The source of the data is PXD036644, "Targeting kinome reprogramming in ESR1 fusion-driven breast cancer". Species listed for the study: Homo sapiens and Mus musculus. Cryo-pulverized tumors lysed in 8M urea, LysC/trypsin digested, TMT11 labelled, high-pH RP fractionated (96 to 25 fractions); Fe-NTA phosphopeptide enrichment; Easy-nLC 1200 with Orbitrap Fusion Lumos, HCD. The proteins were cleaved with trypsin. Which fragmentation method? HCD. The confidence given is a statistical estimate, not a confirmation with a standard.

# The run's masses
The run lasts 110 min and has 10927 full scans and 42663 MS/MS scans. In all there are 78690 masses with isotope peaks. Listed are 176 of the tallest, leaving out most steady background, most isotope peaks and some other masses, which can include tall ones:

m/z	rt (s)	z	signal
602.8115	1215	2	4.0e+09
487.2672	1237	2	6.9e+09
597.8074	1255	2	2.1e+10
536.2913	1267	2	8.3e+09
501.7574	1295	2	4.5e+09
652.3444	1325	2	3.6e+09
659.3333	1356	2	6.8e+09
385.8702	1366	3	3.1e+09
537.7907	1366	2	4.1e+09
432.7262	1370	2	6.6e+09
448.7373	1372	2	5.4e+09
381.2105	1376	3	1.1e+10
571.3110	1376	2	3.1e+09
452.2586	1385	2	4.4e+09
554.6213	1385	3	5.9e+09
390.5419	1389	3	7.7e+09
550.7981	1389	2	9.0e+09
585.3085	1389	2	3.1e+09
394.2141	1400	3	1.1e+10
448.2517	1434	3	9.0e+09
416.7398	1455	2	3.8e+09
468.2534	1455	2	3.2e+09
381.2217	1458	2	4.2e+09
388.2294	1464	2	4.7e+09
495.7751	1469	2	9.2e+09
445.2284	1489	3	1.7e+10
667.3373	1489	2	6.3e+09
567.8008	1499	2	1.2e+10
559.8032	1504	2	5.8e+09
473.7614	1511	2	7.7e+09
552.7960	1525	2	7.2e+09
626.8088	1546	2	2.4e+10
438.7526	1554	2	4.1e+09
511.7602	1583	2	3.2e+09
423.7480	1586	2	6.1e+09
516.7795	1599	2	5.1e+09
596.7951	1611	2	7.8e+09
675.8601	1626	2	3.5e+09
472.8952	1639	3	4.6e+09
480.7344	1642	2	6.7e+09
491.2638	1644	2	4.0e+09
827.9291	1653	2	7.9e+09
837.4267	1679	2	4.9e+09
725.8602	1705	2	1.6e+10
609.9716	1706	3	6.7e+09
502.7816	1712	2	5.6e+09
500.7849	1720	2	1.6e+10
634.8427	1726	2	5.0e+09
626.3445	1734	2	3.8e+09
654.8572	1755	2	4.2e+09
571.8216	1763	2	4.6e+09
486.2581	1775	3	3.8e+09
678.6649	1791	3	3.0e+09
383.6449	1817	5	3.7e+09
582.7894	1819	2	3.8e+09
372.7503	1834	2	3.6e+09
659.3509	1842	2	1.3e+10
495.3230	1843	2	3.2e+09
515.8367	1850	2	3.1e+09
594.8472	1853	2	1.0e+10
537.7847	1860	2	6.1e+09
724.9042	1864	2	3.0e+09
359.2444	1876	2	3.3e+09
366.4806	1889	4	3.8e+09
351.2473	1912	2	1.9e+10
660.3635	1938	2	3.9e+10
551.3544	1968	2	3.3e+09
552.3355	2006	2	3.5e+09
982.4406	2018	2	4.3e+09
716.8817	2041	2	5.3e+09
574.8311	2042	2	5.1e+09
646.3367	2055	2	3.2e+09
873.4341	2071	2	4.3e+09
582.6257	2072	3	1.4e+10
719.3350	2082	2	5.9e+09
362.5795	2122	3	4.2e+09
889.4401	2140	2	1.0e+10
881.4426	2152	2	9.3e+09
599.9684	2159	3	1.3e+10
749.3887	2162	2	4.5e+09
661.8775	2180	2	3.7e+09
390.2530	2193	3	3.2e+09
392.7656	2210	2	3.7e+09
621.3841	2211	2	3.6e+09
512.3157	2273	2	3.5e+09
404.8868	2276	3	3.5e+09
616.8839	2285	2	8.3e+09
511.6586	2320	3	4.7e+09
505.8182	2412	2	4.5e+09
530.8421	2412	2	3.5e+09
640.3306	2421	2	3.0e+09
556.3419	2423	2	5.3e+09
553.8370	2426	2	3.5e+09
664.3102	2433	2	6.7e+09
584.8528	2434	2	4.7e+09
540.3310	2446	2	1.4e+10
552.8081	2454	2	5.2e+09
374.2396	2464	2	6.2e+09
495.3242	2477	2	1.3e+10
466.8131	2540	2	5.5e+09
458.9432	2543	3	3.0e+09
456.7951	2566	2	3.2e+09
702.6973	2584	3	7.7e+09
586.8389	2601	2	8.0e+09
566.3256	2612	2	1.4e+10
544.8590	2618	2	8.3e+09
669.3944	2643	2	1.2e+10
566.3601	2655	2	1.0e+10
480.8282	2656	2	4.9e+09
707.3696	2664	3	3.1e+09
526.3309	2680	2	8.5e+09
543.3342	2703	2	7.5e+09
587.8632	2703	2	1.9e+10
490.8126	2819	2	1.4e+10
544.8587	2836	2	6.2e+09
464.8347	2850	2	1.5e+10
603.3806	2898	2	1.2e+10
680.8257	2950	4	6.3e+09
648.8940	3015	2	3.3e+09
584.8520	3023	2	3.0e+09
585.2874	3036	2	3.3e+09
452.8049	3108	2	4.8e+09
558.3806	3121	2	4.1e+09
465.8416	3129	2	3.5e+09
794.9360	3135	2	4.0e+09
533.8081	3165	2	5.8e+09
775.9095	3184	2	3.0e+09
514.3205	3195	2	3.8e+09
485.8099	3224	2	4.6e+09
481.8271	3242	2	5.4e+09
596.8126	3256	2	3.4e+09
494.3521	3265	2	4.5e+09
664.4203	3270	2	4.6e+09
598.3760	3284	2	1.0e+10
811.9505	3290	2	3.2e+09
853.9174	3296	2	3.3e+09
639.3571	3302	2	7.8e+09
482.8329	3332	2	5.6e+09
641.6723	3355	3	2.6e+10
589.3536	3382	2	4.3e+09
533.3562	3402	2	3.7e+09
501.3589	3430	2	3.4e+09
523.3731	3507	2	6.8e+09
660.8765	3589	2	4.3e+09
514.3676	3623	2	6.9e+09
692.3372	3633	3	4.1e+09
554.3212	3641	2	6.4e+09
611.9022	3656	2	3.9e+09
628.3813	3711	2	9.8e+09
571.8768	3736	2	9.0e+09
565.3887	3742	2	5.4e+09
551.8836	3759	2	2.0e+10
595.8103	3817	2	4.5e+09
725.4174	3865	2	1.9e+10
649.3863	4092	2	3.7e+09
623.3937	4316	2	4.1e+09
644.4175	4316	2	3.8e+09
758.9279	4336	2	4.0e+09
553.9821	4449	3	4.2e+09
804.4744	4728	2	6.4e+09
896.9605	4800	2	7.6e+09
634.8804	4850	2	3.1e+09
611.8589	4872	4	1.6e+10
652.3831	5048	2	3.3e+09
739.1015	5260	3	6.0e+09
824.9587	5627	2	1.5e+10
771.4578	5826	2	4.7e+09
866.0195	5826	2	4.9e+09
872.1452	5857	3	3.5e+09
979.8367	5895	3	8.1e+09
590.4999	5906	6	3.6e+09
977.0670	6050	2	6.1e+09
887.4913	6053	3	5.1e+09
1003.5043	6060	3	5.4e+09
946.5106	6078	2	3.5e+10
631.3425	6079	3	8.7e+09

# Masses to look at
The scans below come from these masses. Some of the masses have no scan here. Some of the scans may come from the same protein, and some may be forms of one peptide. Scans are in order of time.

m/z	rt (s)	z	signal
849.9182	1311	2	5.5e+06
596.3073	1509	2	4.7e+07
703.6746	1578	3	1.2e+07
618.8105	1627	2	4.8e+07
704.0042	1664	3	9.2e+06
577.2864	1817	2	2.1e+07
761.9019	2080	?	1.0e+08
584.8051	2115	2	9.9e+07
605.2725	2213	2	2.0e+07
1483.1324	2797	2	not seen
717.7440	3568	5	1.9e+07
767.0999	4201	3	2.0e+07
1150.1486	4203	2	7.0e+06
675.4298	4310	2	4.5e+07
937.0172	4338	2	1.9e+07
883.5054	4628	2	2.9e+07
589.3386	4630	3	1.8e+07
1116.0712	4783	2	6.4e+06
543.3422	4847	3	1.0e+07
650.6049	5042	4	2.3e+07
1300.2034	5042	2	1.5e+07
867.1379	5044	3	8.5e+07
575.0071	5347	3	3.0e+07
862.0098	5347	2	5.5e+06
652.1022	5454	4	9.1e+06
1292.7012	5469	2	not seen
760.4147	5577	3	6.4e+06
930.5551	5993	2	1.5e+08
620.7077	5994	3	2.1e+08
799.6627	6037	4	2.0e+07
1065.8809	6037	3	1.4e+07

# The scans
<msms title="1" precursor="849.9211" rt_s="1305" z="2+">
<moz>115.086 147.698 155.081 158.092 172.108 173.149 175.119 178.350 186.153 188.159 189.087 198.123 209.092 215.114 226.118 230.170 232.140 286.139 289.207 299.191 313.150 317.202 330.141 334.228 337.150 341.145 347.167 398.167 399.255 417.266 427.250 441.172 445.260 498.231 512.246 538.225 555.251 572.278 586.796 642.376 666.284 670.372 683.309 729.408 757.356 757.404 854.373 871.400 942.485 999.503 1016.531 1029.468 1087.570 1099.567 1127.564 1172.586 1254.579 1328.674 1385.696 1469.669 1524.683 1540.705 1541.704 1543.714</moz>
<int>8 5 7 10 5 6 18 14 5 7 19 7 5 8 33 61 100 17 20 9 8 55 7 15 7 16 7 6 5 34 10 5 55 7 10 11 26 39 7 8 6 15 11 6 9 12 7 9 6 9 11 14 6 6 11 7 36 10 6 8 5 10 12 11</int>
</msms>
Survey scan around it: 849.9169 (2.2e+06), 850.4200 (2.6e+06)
Peaks accounted for:
158.092 y1-NH3+
175.119 y1+
198.123 internal QP-CO
215.114 y2-NH3+
226.118 internal QP
230.170 whole tag
232.140 y2+
289.207 a1+
313.150 internal PQS
317.202 b1+
330.141 y3-NH3+
341.145 internal PQD
347.167 y3+
398.167 internal PQDG
417.266 a2+
427.250 b2-H2O+
445.260 b2+
498.231 internal PQSAN
555.251 y5-NH3+
572.278 y5+
642.376 a4+
670.372 b4+
683.309 y6-NH3+
729.408 a5+
757.356 y7+
757.404 b5+
854.373 y8-NH3+
871.400 y8+
942.485 b7+
999.503 b8+
1029.468 y10+
1099.567 a9+
1127.564 b9+
1254.579 y12+
Suggested sequence: [+229.1629]-SQPQSANGQPQDGR [99%]
Protein: Intraflagellar transport protein 140 homolog (IFT140, Q96RY7)

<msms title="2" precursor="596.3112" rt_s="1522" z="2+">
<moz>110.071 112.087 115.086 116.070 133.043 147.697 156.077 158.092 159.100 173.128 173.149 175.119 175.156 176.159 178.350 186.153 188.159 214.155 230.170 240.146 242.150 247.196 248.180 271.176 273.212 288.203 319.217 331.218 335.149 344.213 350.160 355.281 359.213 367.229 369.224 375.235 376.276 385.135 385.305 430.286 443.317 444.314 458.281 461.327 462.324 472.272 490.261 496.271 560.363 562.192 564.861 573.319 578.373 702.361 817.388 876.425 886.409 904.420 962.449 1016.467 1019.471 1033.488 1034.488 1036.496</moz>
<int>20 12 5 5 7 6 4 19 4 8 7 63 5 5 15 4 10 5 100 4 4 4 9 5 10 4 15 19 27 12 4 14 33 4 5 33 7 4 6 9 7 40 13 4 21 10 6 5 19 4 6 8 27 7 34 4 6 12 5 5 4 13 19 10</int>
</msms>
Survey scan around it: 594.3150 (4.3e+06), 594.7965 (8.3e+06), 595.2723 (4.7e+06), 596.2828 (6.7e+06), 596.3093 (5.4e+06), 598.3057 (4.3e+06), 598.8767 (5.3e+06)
Peaks accounted for:
112.087 imm(R-NH3)
158.092 y1-NH3+
175.119 y1+
230.170 whole tag
271.176 y2-NH3+
288.203 y2+
344.213 b1+
375.235 y3+
472.272 b2+
490.261 y4+
573.319 b3+
702.361 b4+
817.388 b5+
876.425 a6+
886.409 b6-H2O+
904.420 b6+
Suggested sequence: [+229.1629]-NQTEDSLR [99%]
Protein: Sarcolemmal membrane-associated protein (Slmap, Q3URD3, Mus musculus)

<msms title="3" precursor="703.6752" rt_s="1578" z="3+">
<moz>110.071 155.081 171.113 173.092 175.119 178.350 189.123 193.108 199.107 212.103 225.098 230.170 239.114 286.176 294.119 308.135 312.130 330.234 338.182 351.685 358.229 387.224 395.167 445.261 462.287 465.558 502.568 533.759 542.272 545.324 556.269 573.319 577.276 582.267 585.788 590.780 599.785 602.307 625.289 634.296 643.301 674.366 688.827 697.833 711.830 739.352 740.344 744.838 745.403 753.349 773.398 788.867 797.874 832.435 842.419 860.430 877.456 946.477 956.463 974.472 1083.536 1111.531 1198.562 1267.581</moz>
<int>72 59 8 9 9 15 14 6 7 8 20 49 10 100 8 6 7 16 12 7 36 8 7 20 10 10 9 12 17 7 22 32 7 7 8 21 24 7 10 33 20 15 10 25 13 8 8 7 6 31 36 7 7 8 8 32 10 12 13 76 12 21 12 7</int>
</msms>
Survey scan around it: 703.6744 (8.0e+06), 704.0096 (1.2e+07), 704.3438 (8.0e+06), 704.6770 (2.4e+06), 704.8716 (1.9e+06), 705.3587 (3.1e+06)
Peaks accounted for:
110.071 imm(H)
155.081 internal PG
171.113 y2-H2O+
173.092 internal TA
189.123 y2+
199.107 internal TP
225.098 internal HS
230.170 whole tag
239.114 internal HT
286.176 y3+
294.119 internal HSS-H2O
312.130 internal HSS
330.234 a1+
358.229 b1+
387.224 y4+
445.261 b2+
545.324 a3+
556.269 b8++
573.319 b3+
590.780 b9-H2O++
599.785 b9++
634.296 b10-H2O++
643.301 b10++
711.830 b11++
745.403 a5+
753.349 b12-H2O++
773.398 b5+
788.867 b13-H2O++
797.874 b13++
832.435 a6+
842.419 b6-H2O+
860.430 b6+
946.477 a7+
956.463 b7-H2O+
974.472 b7+
1083.536 a8+
1111.531 b8+
1198.562 b9+
1267.581 b10-H2O+
Suggested sequence: [+229.1629]-QSQEASNHSSHTAQTPGI [99%]
Protein: Large ribosomal subunit protein bL17m (MRPL17, Q9NRX2)

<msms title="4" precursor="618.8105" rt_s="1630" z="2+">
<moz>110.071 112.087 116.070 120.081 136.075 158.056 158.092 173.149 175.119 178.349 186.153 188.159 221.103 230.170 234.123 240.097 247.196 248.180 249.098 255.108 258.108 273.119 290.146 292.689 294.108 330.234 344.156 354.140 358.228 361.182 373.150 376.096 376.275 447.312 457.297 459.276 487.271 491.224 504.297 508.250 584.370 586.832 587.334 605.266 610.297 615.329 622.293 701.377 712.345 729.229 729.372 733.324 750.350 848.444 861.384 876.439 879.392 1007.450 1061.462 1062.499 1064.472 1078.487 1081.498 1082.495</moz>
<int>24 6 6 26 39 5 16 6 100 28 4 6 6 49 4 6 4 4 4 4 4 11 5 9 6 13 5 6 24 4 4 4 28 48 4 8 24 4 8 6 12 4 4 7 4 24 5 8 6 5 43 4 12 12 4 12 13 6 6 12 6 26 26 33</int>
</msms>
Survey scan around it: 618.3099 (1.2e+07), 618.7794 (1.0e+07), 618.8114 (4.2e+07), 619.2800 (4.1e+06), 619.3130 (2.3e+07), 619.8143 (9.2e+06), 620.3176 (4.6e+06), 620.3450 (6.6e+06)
Peaks accounted for:
112.087 imm(R-NH3)
120.081 imm(F)
158.092 y1-NH3+
175.119 y1+
230.170 whole tag
240.097 internal EQ-H2O
258.108 internal EQ
273.119 y2-NH3+
290.146 y2+
330.234 a1+
344.156 y3-NH3+
358.228 b1+
361.182 y3+
459.276 a2+
487.271 b2+
491.224 y4-NH3+
508.250 y4+
587.334 a3+
605.266 y5-NH3+
610.297 precursor-NH3++
615.329 b3+
622.293 y5+
701.377 a4+
712.345 b4-NH3+
729.372 b4+
733.324 y6-NH3+
750.350 y6+
848.444 a5+
861.384 y7-H2O+
876.439 b5+
879.392 y7+
1062.499 b7+
Suggested sequence: [+229.1629]-QEQNFADR [99%]
Protein: Cullin-7 (CUL7, Q14999)

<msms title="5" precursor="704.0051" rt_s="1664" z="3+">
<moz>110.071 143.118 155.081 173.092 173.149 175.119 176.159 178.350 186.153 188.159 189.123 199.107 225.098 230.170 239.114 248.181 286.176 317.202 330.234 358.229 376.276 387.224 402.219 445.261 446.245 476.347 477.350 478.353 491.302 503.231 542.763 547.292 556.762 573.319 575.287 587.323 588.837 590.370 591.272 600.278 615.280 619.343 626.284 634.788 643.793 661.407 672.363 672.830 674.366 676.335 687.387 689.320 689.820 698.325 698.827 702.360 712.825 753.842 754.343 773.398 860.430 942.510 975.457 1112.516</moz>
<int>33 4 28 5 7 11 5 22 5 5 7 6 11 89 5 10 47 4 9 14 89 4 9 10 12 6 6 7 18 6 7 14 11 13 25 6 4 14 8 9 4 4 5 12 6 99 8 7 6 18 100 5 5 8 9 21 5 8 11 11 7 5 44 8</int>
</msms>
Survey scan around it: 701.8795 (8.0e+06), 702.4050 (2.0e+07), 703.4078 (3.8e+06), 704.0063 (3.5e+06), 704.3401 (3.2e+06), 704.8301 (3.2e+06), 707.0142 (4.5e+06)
Relative to scan 3, this peptide measures about 0.99 Da heavier. The peaks in common include scan 3's b1+, b2+, b3+, b5+, b6+, y2+, y3+ and y4+. Moved by the same mass, divided by the ion's charge: scan 3's b7+ to 975.457, b8+ to 1112.516, b8++ to 556.762, b9++ to 600.278, b10++ to 643.793.
Peaks accounted for:
110.071 imm(H)
189.123 y2+
230.170 whole tag
286.176 y3+
330.234 a1+
358.229 b1+
387.224 y4+
445.261 b2+
556.762 b8++
573.319 b3+
591.272 b9-H2O++
600.278 b9++
634.788 b10-H2O++
643.793 b10++
674.366 a4+
698.325 precursor-NH3+++
702.360 b4+
753.842 b12-H2O++
754.343 b12-H2O++ isotope
773.398 b5+
860.430 b6+
975.457 b7+
1112.516 b8+
Suggested sequence: [+229.1629]-QSQEASN[+0.9840]HSSHTAQTPGI [99%]
Protein: Large ribosomal subunit protein bL17m (MRPL17, Q9NRX2)

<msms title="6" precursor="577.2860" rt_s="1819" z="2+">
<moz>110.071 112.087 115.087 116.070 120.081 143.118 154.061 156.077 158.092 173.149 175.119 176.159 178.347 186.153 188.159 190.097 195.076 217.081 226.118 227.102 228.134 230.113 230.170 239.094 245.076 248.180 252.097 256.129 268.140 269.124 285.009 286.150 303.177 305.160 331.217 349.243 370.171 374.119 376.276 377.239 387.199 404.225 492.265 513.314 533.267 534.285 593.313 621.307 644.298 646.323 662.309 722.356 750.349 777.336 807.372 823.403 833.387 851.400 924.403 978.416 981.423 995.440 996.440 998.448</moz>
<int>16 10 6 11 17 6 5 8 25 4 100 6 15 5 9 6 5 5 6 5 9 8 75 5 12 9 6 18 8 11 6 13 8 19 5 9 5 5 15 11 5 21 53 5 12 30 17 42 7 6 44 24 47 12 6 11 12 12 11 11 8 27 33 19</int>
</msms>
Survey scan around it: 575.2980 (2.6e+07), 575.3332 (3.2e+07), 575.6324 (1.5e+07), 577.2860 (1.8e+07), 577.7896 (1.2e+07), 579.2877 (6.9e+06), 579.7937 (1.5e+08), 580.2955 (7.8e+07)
Peaks accounted for:
112.087 imm(R-NH3)
120.081 imm(F)
158.092 y1-NH3+
175.119 y1+
217.081 internal DE-CO
230.113 internal TQ
230.170 whole tag
245.076 internal DE
286.150 y2-NH3+
303.177 y2+
349.243 a1+
374.119 internal DEE
377.239 b1+
387.199 y3-NH3+
404.225 y3+
492.265 b2+
533.267 y4+
593.313 a3+
621.307 b3+
644.298 y5-H2O+
662.309 y5+
722.356 a4+
750.349 b4+
777.336 y6+
823.403 a5+
833.387 b5-H2O+
851.400 b5+
Suggested sequence: [+229.1629]-FDEETQR [99%]
Protein: LIM domain kinase 1 (LIMK1, P53667)

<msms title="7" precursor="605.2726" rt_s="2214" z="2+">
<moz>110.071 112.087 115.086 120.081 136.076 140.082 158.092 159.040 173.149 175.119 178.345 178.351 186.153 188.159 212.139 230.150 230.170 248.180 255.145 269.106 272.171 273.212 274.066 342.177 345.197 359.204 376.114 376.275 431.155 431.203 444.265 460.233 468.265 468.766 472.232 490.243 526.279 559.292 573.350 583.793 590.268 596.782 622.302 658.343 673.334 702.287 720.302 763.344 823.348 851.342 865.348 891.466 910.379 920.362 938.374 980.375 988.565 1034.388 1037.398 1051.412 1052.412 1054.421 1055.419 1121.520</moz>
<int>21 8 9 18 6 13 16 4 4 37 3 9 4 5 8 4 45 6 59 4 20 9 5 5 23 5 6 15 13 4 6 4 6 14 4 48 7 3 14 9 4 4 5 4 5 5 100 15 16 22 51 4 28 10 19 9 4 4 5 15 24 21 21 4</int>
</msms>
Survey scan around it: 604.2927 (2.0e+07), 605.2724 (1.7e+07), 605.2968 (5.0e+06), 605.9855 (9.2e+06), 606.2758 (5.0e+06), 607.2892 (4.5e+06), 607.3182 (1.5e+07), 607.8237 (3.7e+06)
Peaks accounted for:
112.087 imm(R-NH3)
136.076 imm(Y)
158.092 y1-NH3+
175.119 y1+
230.170 whole tag
255.145 y2-NH3+
272.171 y2+
342.177 y3-NH3+
345.197 b1+
359.204 y3+
376.114 internal YD[-18.0106]D
431.155 internal DMSP
472.232 y4-H2O+
490.243 y4+
702.287 y6+
720.302 b4+
823.348 a5+
851.342 b5+
865.348 y7+
910.379 a6+
920.362 b6-H2O+
938.374 b6+
Suggested sequence: [+229.1629]-DYD[-18.0106]DMSPR [45%] or [+229.1629]-DYDD[-18.0106]MSPR [45%]
Protein: Heterogeneous nuclear ribonucleoprotein K (HNRNPK, P61978)

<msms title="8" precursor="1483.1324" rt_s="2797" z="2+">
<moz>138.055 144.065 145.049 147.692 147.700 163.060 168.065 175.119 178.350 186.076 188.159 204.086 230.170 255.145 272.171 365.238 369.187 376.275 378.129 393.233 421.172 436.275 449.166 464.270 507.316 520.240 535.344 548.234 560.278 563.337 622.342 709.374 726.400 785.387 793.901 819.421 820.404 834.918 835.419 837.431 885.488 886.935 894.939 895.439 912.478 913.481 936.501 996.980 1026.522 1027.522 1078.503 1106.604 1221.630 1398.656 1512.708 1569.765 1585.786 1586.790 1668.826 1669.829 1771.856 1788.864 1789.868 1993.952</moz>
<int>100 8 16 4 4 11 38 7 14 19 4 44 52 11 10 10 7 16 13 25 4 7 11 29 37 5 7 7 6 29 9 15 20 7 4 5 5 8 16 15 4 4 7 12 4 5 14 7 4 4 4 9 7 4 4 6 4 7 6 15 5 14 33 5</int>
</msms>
Peaks accounted for:
138.055 oxonium HexNAc fragment
144.065 oxonium HexNAc fragment
168.065 oxonium HexNAc-2H2O
175.119 y1+
186.076 oxonium HexNAc-H2O
204.086 oxonium HexNAc
230.170 whole tag
255.145 y2-NH3+
272.171 y2+
365.238 a1+
369.187 y3-NH3+
393.233 b1+
436.275 a2+
464.270 b2+
535.344 a3+
560.278 y5+
563.337 b3+
726.400 b4+
894.939 Y1++
895.439 Y1++ isotope
912.478 b5+
913.481 b5+ isotope
1026.522 b6+
1027.522 b6+ isotope
1585.786 Y0+
1586.790 Y0+ isotope
1788.864 Y1+
1789.868 Y1+ isotope
Suggested sequence: [+229.1629]-YAVYWN[+1378.4757]SSNPR with an M+1 precursor [90%]
Protein: Ephrin-A5 (EFNA5, P52803)

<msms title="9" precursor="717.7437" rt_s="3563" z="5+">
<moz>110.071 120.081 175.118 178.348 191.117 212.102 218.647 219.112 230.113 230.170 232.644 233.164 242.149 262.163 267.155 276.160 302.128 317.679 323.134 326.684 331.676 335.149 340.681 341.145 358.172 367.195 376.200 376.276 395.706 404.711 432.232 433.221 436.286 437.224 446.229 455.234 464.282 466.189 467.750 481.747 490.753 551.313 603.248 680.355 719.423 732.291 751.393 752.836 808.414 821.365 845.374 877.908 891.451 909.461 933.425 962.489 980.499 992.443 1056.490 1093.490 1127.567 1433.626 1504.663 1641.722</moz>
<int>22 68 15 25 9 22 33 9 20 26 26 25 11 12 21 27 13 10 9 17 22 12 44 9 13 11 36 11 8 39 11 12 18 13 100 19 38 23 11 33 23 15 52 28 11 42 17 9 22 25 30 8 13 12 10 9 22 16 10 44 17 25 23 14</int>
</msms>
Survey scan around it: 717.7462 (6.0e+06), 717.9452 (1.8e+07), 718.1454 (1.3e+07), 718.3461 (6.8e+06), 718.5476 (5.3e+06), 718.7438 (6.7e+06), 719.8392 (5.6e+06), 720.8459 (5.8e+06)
Peaks accounted for: none
Suggested sequence: none found

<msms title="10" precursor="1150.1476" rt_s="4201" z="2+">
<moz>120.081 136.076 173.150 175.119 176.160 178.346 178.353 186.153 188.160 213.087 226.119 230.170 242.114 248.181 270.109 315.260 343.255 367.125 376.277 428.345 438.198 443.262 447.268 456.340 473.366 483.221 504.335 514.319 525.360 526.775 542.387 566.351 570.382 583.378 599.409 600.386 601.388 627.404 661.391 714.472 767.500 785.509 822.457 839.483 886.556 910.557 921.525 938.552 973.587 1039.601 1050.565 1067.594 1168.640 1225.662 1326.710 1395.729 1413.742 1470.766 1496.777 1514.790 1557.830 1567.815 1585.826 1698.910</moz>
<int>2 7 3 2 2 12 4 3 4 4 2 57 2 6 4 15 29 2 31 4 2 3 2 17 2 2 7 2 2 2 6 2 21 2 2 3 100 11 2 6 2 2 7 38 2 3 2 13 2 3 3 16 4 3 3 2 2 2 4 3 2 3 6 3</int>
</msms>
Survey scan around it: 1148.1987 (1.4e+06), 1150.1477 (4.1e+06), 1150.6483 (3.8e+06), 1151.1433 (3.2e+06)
Peaks accounted for:
213.087 internal PD
226.119 internal PQ
230.170 whole tag
270.109 internal GPD
315.260 a1+
343.255 b1+
376.277 y1+
428.345 a2+
456.340 b2+
504.335 y2+
542.387 a3+
570.382 b3+
583.378 y3-H2O+
599.409 a4+
601.388 y3+
627.404 b4+
714.472 y4+
785.509 y5+
822.457 b6-NH3+
839.483 b6+
886.556 y6+
910.557 a7+
921.525 b7-NH3+
938.552 b7+
973.587 y7+
1039.601 a8+
1050.565 b8-NH3+
1067.594 b8+
1168.640 b9+
1225.662 b10+
1326.710 b11+
1395.729 b12-H2O+
1413.742 b12+
1496.777 b13-H2O+
1514.790 b13+
1557.830 y13-H2O+
1567.815 b14-H2O+
1585.826 b14+
1698.910 b15+
Suggested sequence: [+229.1629]-LLNGPDVETGTSTAIPQK[+229.1629] [99%]
Protein: Putative divalent cation/proton antiporter TMEM165 (Tmem165, P52875, Mus musculus)

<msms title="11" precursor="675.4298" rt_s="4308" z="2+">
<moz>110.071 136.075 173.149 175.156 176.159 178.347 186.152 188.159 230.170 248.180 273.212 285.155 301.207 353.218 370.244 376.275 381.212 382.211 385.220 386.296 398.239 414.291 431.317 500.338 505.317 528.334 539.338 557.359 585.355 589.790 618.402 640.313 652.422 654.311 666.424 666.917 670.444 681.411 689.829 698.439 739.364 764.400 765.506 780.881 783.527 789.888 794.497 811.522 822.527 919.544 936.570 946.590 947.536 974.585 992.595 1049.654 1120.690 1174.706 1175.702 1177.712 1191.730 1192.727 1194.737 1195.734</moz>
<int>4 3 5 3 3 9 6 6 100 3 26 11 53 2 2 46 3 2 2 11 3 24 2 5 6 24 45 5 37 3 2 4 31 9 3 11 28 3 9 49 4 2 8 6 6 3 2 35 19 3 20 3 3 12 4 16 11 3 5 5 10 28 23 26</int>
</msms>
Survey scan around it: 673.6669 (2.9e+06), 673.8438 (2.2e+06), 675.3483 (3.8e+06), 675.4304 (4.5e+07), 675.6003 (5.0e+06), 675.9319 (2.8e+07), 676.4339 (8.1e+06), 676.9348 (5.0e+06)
Peaks accounted for:
136.075 imm(Y)
230.170 whole tag
273.212 a1+
285.155 internal LNG
301.207 b1+
376.275 y1+
386.296 a2+
398.239 internal LNGL
414.291 b2+
500.338 a3+
528.334 b3+
539.338 y2+
557.359 a4+
585.355 b4+
652.422 y3+
666.424 precursor-H2O++
666.917 precursor-NH3++
670.444 a5+
681.411 b5-NH3+
698.439 b5+
765.506 y4+
783.527 a6+
794.497 b6-NH3+
811.522 b6+
822.527 y5+
919.544 y6-NH3+
936.570 y6+
946.590 a7+
974.585 b7+
1049.654 y7+
Suggested sequence: [+229.1629]-ALNGLLYK[+229.1629] [99%]
Protein: Putative ribosome-binding factor A, mitochondrial (RBFA, Q8N0V3)

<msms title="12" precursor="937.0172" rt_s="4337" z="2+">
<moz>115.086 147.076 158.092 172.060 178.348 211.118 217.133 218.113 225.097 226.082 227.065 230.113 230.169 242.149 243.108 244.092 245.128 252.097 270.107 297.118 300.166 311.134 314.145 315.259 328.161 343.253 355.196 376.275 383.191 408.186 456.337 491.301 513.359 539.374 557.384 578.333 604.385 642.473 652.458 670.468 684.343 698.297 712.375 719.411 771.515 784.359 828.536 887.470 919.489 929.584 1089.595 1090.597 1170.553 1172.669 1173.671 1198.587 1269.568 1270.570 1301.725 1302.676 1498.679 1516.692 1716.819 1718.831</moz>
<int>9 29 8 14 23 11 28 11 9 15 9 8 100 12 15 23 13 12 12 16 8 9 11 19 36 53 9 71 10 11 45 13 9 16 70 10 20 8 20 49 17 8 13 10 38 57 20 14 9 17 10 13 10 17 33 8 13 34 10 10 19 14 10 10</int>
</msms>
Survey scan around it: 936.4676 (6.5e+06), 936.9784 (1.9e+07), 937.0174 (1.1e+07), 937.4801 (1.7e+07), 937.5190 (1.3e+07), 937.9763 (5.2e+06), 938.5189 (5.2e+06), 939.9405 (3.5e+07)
Peaks accounted for:
147.076 y1+
218.113 y2+
230.169 whole tag
314.145 y3-H2O+
315.259 a1+
343.253 b1+
456.337 b2+
539.374 b3-H2O+
557.384 b3+
642.473 a4+
652.458 b4-H2O+
670.468 b4+
771.515 b5+
828.536 b6+
929.584 b7+
1172.669 b9+
Suggested sequence: [+229.1629]-IITITGTQDQIQNAQ [99%]
Protein: Heterogeneous nuclear ribonucleoprotein K (HNRNPK, P61978)

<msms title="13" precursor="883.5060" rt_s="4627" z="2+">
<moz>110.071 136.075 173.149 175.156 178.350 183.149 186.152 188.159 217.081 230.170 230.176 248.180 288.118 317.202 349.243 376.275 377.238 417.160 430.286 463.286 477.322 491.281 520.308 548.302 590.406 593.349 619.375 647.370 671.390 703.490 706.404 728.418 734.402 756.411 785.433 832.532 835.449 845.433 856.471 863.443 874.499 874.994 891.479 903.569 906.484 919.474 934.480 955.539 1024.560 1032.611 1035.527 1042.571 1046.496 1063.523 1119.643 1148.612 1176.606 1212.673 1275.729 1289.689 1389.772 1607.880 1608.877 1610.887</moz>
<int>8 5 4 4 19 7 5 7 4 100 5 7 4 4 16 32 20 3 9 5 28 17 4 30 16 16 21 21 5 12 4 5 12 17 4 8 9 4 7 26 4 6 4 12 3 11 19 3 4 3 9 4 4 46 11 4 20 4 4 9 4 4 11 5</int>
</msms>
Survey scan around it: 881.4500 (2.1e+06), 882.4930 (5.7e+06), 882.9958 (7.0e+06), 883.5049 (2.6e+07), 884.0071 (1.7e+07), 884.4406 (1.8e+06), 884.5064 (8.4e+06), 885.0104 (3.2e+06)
Peaks accounted for:
217.081 internal SE
230.170 whole tag
288.118 internal SEA
349.243 a1+
376.275 y1+
377.238 b1+
417.160 internal SEAE
463.286 a2+
477.322 y2+
491.281 b2+
520.308 a3+
548.302 b3+
590.406 y3+
619.375 a4+
647.370 b4+
703.490 y4+
706.404 a5+
734.402 b5+
832.532 y5+
835.449 a6+
845.433 b6-H2O+
863.443 b6+
874.499 precursor-H2O++
874.994 precursor-NH3++
903.569 y6+
906.484 a7+
934.480 b7+
1032.611 y7+
1035.527 a8+
1046.496 b8-NH3+
1063.523 b8+
1119.643 y8+
1148.612 a9+
1176.606 b9+
1275.729 y10+
1289.689 b10+
1389.772 y11+
Suggested sequence: [+229.1629]-FNGVSEAELLTK[+229.1629] [99%]
Protein: G/T mismatch-specific thymine DNA glycosylase (TDG, Q13569)

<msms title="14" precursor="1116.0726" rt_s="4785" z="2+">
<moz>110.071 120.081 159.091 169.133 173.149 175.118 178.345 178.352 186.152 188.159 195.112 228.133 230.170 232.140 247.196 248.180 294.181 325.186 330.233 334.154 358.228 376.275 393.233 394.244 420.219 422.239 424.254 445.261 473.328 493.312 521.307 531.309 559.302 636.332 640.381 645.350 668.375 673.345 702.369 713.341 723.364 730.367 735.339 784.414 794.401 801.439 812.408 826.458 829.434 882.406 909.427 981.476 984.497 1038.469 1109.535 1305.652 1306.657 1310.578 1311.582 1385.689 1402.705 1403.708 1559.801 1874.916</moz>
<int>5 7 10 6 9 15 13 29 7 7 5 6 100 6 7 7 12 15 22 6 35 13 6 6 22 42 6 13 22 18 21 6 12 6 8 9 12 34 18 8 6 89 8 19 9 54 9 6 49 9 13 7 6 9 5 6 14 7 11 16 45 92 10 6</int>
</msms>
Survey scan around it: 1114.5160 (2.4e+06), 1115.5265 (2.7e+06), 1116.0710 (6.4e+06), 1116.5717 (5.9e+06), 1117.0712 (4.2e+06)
Peaks accounted for:
120.081 imm(F)
159.091 imm(W)
175.118 y1+
230.170 whole tag
232.140 y2+
294.181 internal VPP
325.186 internal PVQ
330.233 a1+
358.228 b1+
420.219 y4+
422.239 internal PPVQ
424.254 internal PVQV
445.261 b2+
521.307 internal PPVQV
531.309 a3+
559.302 b3+
645.350 a4+
668.375 internal PPVQVF
673.345 b4+
702.369 a5+
713.341 b5-NH3+
730.367 b5+
735.339 y6+
801.439 a6+
812.408 b6-NH3+
829.434 b6+
882.406 y7+
981.476 y8+
1109.535 y9+
1305.652 y11+
1385.689 y12-NH3+
1402.705 y12+
Suggested sequence: [+229.1629]-QSNNGVPPVQVFWESTGR [99%]
Protein: Cullin-7 (CUL7, Q14999)
Likely also present: [+229.1629]-YGWSADESGQIFIC[+57.0215]SQEESIK[+229.1629]PK[+229.1629] (3+), giving y1+ 376.275, y2+ 473.328, b3+ 636.332, b4+ 723.364, b5+ 794.401, b6+ 909.427, b7+ 1038.469, b10+ 1310.578

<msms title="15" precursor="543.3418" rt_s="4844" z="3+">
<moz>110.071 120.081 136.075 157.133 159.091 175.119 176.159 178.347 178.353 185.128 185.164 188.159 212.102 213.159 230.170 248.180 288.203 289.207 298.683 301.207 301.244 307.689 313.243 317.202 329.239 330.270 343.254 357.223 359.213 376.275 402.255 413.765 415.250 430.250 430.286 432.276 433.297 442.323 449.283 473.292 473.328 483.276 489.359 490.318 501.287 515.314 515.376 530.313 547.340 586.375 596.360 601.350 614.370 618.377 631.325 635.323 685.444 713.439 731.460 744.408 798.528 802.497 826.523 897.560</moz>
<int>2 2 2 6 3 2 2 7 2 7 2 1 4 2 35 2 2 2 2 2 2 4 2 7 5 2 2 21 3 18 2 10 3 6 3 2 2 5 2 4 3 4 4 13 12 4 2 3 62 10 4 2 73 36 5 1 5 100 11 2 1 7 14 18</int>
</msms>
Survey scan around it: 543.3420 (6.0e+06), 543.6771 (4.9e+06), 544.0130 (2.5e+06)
Peaks accounted for:
157.133 internal IA-CO
185.128 internal IA
185.164 internal IV-CO
213.159 internal IV
230.170 whole tag
289.207 a1+
317.202 b1+
376.275 y1+
473.292 a3+
483.276 b3-H2O+
490.318 y2+
501.287 b3+
530.313 y3-NH3+
547.340 y3+
586.375 a4+
596.360 b4-H2O+
601.350 y4-NH3+
614.370 b4+
618.377 y4+
685.444 a5+
713.439 b5+
731.460 y5+
798.528 a6+
802.497 y6+
826.523 b6+
897.560 b7+
Suggested sequence: [+229.1629]-SPSIVIALAGNK[+229.1629] [99%]
Protein: Ras-related protein Rab-5B (RAB5B, P61020)

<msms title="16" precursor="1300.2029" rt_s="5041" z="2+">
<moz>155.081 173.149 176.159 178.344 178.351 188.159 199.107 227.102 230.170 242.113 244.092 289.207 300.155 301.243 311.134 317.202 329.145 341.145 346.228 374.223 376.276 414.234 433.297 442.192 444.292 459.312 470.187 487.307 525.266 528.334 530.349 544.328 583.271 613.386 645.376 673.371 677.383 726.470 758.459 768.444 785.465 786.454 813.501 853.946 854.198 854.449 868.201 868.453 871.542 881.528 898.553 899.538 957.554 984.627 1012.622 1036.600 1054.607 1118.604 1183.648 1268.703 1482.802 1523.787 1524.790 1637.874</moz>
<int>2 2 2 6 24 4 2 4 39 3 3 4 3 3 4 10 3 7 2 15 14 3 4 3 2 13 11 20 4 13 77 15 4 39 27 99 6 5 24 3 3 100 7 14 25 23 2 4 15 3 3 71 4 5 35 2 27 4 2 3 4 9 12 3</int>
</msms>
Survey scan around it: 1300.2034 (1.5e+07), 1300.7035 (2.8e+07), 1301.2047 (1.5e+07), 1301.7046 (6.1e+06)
Peaks accounted for:
155.081 internal PG
199.107 internal PE-CO
227.102 internal PE
230.170 whole tag
242.113 internal PGS
244.092 internal EN
289.207 a1+
300.155 internal LGE
317.202 b1+
329.145 internal PGSS
341.145 internal PEN
346.228 a2+
374.223 b2+
376.276 y1+
433.297 y2+
459.312 a3+
470.187 internal PENE
487.307 b3+
530.349 y3+
544.328 b4+
613.386 y4-CH4SO+
645.376 a5+
673.371 b5+
677.383 y4+
726.470 y5-CH4SO+
758.459 a6+
768.444 b6-H2O+
786.454 b6+
813.501 y6-CH4SO+
871.542 a7+
881.528 b7-H2O+
899.538 b7+
957.554 y8-CH4SO+
984.627 a8+
1012.622 b8+
1054.607 y9-CH4SO+
1118.604 y9+
1183.648 y10-CH4SO+
1523.787 y13-CH4SO+
1524.790 y13-CH4SO+ isotope
Suggested sequence: [+229.1629]-SGLGELILPENEPGSSIM[+15.9949]PGK[+229.1629] [99%]
Protein: Fumarate hydratase, mitochondrial (Fh, P97807, Mus musculus)

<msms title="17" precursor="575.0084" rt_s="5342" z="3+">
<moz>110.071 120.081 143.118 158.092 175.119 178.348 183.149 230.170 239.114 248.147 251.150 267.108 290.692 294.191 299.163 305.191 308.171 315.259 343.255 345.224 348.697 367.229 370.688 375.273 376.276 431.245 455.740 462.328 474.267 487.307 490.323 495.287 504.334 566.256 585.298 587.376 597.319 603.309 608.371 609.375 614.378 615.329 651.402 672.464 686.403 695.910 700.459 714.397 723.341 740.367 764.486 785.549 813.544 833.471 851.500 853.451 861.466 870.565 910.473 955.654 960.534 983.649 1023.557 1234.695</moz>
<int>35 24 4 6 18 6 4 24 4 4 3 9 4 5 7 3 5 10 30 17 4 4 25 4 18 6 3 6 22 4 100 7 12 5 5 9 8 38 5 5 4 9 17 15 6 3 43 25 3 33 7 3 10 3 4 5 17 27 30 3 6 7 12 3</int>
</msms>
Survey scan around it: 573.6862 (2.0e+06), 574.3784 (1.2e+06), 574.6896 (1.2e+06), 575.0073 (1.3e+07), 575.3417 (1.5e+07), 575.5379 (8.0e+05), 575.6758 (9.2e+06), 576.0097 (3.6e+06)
Peaks accounted for:
110.071 imm(H)
120.081 imm(F)
158.092 y1-NH3+
175.119 y1+
230.170 whole tag
239.114 internal HE-CO
251.150 internal LH
267.108 internal HE
308.171 internal GLH
315.259 a1+
343.255 b1+
345.224 y3+
370.688 y6++
455.740 y8++
462.328 a2+
474.267 y4+
490.323 b2+
585.298 y5-H2O+
587.376 b3+
603.309 y5+
672.464 a4+
700.459 b4+
723.341 y6-NH3+
740.367 y6+
785.549 a5+
813.544 b5+
853.451 y7+
870.565 b6+
910.473 y8+
955.654 a7+
983.649 b7+
1023.557 y9+
Suggested sequence: [+229.1629]-IFPLLGLHEEGLR [99%]
Protein: Conserved oligomeric Golgi complex subunit 4 (COG4, Q9H9E3)

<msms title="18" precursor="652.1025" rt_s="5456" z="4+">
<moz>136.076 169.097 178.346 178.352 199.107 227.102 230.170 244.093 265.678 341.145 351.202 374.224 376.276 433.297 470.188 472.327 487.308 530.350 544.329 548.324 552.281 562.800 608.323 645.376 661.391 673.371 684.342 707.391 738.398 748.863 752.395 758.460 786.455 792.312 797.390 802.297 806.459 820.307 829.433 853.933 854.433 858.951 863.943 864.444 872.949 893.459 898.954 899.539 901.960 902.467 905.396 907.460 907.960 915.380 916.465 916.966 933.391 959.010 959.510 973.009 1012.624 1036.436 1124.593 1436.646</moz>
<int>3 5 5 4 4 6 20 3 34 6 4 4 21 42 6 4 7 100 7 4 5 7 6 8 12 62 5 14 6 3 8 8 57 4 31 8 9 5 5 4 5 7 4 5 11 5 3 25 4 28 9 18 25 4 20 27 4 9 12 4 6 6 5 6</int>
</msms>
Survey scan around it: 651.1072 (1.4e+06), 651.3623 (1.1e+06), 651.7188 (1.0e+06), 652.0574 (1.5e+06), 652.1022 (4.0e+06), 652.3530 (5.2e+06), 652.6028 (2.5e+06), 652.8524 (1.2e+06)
Peaks accounted for: none
Suggested sequence: not identified

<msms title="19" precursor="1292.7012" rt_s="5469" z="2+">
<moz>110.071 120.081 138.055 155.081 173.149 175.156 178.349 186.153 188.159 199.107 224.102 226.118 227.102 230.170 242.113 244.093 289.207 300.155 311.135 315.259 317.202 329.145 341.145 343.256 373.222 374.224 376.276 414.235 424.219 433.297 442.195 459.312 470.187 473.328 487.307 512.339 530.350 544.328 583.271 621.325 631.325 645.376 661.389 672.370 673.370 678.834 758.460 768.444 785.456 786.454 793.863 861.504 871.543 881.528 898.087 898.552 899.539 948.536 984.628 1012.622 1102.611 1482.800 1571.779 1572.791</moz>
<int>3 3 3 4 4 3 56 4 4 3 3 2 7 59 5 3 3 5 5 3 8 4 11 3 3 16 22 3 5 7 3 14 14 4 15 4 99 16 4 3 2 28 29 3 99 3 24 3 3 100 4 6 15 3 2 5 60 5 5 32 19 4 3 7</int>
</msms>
Relative to scan 16, the neutral mass is about 15.00 Da lighter. Recurring here: that scan's b4+, b5+, b6+, b7+, b8+, y1+, y2+ and y3+.
Peaks accounted for:
155.081 internal PG
199.107 internal PE-CO
224.102 internal PGS-H2O
227.102 internal PE
230.170 whole tag
242.113 internal PGS
289.207 a1+
300.155 internal LGE
317.202 b1+
329.145 internal PGSS
374.224 b2+
376.276 y1+
433.297 y2+
459.312 a3+
487.307 b3+
512.339 y3-H2O+
530.350 y3+
544.328 b4+
645.376 a5+
661.389 y4+
673.370 b5+
758.460 a6+
768.444 b6-H2O+
786.454 b6+
861.504 y6+
871.543 a7+
881.528 b7-H2O+
899.539 b7+
948.536 y7+
984.628 a8+
1012.622 b8+
1102.611 y9+
Suggested sequence: [+229.1629]-SGLGELILPEN[+0.9840]EPGSSIMPGK[+229.1629] [90%]
Protein: Fumarate hydratase, mitochondrial (Fh, P97807, Mus musculus)

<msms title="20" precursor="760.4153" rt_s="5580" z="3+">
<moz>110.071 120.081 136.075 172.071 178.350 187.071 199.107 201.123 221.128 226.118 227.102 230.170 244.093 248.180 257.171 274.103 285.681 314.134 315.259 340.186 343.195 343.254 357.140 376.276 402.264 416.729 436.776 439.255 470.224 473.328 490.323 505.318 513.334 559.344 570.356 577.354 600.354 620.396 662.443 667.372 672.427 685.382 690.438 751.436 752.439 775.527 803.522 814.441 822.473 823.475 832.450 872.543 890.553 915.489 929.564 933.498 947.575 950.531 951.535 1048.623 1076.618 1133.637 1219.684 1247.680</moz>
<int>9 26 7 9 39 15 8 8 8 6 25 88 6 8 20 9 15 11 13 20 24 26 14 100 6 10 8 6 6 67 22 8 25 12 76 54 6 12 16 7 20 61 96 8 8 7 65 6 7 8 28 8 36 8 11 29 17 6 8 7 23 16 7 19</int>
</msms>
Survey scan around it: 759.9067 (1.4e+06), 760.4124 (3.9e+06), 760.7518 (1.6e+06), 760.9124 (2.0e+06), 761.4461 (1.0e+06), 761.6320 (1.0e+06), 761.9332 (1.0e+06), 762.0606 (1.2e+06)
Peaks accounted for:
110.071 imm(H)
120.081 imm(F)
172.071 internal GN
187.071 internal GE
201.123 internal SL
230.170 whole tag
244.093 internal GEG
257.171 y2++
274.103 internal SGE
285.681 y3++
315.259 a1+
343.195 y4++
343.254 b1+
376.276 y1+
416.729 y5++
490.323 b2+
513.334 y2+
559.344 b3-H2O+
570.356 y3+
577.354 b3+
662.443 a4+
667.372 y4-H2O+
672.427 b4-H2O+
685.382 y4+
690.438 b4+
775.527 a5+
803.522 b5+
832.450 y5+
872.543 b6-H2O+
890.553 b6+
915.489 y6-H2O+
929.564 b7-H2O+
933.498 y6+
947.575 b7+
1048.623 a8+
1076.618 b8+
1133.637 b9+
1219.684 a10+
1247.680 b10+
Suggested sequence: [+229.1629]-IFSLLSGEGNVTFN[+0.9840]GHK[+229.1629] [99%]
Protein: WD repeat-containing protein 3 (WDR3, Q9UNX4)

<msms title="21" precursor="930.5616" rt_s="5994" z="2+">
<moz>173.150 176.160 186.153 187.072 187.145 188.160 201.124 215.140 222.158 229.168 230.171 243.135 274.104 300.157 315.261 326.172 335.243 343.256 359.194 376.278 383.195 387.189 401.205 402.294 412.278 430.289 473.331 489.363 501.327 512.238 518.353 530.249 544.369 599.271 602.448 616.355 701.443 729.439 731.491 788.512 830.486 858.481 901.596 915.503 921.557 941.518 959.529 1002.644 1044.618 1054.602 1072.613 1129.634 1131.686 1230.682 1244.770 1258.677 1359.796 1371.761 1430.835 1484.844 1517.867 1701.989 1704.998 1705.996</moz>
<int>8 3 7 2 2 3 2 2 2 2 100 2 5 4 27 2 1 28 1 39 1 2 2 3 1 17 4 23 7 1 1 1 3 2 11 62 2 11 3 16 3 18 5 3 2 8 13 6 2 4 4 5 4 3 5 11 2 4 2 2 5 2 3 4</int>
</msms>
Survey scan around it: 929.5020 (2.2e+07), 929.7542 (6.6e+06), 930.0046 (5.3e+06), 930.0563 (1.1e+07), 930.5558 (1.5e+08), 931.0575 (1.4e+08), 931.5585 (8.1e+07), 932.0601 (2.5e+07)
Peaks accounted for:
187.072 internal AD
187.145 internal TI-CO
215.140 internal TI
230.171 whole tag
243.135 internal IE
274.104 internal SAD
300.157 internal ADI
315.261 a1+
343.256 b1+
376.278 y1+
387.189 internal SADI
401.205 internal ETIG
402.294 a2+
412.278 b2-H2O+
430.289 b2+
473.331 a3+
489.363 y2+
501.327 b3+
602.448 y3+
616.355 b4+
701.443 a5+
729.439 b5+
731.491 y4+
788.512 y5+
830.486 a6+
858.481 b6+
901.596 y6+
921.557 precursor-H2O++
941.518 b7-H2O+
959.529 b7+
1002.644 y7+
1044.618 a8+
1054.602 b8-H2O+
1072.613 b8+
1129.634 b9+
1131.686 y8+
1230.682 a10+
1244.770 y9+
1258.677 b10+
1359.796 y10+
1371.761 b11+
1430.835 y11+
1484.844 b12+
1517.867 y12+
Suggested sequence: [+229.1629]-ISADIETIGEILK[+229.1629] [99%]
Protein: Heterogeneous nuclear ribonucleoprotein K (HNRNPK, P61978)

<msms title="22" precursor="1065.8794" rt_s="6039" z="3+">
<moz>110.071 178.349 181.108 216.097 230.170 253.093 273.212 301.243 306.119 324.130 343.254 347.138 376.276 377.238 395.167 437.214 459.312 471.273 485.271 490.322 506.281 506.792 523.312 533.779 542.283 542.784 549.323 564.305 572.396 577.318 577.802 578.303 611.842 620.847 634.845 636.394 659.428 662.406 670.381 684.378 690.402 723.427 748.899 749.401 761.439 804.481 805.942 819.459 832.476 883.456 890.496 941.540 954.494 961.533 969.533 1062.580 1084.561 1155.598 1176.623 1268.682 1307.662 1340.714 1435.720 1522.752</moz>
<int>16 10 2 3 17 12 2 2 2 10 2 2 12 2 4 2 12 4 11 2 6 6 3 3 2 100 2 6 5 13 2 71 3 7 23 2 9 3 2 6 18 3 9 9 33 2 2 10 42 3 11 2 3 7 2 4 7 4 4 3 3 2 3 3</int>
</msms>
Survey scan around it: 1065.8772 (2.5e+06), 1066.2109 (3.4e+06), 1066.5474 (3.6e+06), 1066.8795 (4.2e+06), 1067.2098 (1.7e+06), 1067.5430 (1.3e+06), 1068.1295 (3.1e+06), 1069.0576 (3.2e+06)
Peaks accounted for:
110.071 imm(H)
216.097 internal NT
230.170 whole tag
253.093 internal HD
324.130 internal AHD
347.138 internal MNT
376.276 y1+
377.238 b1+
395.167 internal AAHD
437.214 internal HDAL
459.312 y2-CH4SO+
485.271 b7++
506.281 b2+
523.312 y2+
533.779 b8-H2O++
542.784 b8++
549.323 a3+
572.396 y3-CH4SO+
577.318 b3+
578.303 b9++
634.845 b10++
636.394 y3+
659.428 y4-CH4SO+
662.406 a4+
684.378 b11++
690.402 b4+
723.427 y4+
748.899 b12++
749.401 b12++ isotope
761.439 b5+
804.481 a6+
819.459 y5-CH4SO+
832.476 b6+
883.456 y5+
890.496 y6-CH4SO+
941.540 a7+
954.494 y6+
961.533 y7-CH4SO+
969.533 b7+
1062.580 y8-CH4SO+
1084.561 b8+
1155.598 b9+
1176.623 y9-CH4SO+
1268.682 b10+
1307.662 y10-CH4SO+
1435.720 y12-CH4SO+
1522.752 y13-CH4SO+
Suggested sequence: [+229.1629]-FEALAAHDALVELSGAMNTAAC[+57.0215]SLM[+15.9949]K[+229.1629] [99%]
Protein: Fumarate hydratase, mitochondrial (Fh, P97807, Mus musculus)

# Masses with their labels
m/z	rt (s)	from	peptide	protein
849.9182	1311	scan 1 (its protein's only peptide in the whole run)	[+229.1629]-SQPQSANGQPQDGR	IFT140 (rests on one peptide)
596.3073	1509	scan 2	[+229.1629]-NQTEDSLR	Slmap
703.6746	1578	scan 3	[+229.1629]-QSQEASNHSSHTAQTPGI	MRPL17
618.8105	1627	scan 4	[+229.1629]-QEQNFADR	CUL7
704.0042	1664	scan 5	[+229.1629]-QSQEASN[+0.9840]HSSHTAQTPGI	MRPL17
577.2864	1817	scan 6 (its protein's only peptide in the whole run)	[+229.1629]-FDEETQR	LIMK1 (rests on one peptide)
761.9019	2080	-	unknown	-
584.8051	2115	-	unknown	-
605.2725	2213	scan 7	[+229.1629]-DYD[-18.0106]DMSPR (site uncertain)	HNRNPK
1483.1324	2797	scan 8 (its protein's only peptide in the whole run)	[+229.1629]-YAVYWN[+1378.4757]SSNPR with an M+1 precursor	EFNA5 (rests on one peptide)
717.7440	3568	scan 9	unknown	-
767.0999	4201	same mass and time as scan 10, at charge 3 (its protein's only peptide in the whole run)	[+229.1629]-LLNGPDVETGTSTAIPQK[+229.1629]	Tmem165 (rests on one peptide)
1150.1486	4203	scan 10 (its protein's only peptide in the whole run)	[+229.1629]-LLNGPDVETGTSTAIPQK[+229.1629]	Tmem165 (rests on one peptide)
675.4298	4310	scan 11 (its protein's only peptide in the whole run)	[+229.1629]-ALNGLLYK[+229.1629]	RBFA (rests on one peptide)
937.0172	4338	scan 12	[+229.1629]-IITITGTQDQIQNAQ	HNRNPK
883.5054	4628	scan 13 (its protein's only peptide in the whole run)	[+229.1629]-FNGVSEAELLTK[+229.1629]	TDG (rests on one peptide)
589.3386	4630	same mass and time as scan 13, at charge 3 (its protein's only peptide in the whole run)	[+229.1629]-FNGVSEAELLTK[+229.1629]	TDG (rests on one peptide)
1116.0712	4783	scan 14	[+229.1629]-QSNNGVPPVQVFWESTGR	CUL7
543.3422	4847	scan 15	[+229.1629]-SPSIVIALAGNK[+229.1629]	RAB5B
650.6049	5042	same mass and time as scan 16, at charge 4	[+229.1629]-SGLGELILPENEPGSSIM[+15.9949]PGK[+229.1629]	Fh
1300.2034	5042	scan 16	[+229.1629]-SGLGELILPENEPGSSIM[+15.9949]PGK[+229.1629]	Fh
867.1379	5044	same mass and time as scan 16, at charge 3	[+229.1629]-SGLGELILPENEPGSSIM[+15.9949]PGK[+229.1629]	Fh
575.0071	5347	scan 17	[+229.1629]-IFPLLGLHEEGLR	COG4
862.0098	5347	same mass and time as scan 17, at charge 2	[+229.1629]-IFPLLGLHEEGLR	COG4
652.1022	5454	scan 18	unknown	-
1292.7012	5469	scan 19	[+229.1629]-SGLGELILPEN[+0.9840]EPGSSIMPGK[+229.1629]	Fh
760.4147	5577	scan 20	[+229.1629]-IFSLLSGEGNVTFN[+0.9840]GHK[+229.1629]	WDR3
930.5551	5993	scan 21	[+229.1629]-ISADIETIGEILK[+229.1629]	HNRNPK
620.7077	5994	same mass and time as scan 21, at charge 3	[+229.1629]-ISADIETIGEILK[+229.1629]	HNRNPK
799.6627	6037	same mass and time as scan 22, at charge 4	[+229.1629]-FEALAAHDALVELSGAMNTAAC[+57.0215]SLM[+15.9949]K[+229.1629]	Fh
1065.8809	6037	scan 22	[+229.1629]-FEALAAHDALVELSGAMNTAAC[+57.0215]SLM[+15.9949]K[+229.1629]	Fh

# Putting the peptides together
- Scans 4 and 14: 2 peptides of Cullin-7 (CUL7, Q14999). These scans cover residues 402-419 and 1020-1027 of its 1698 residues.
- Scans 7, 12 and 21: 3 peptides of Heterogeneous nuclear ribonucleoprotein K (HNRNPK, P61978). These scans cover residues 90-102, 279-286 and 434-448 of its 463 residues.
- Scans 16, 19 and 22: 2 peptides of Fumarate hydratase, mitochondrial (Fh, P97807, Mus musculus). These scans cover residues 309-334 and 348-368 of its 507 residues.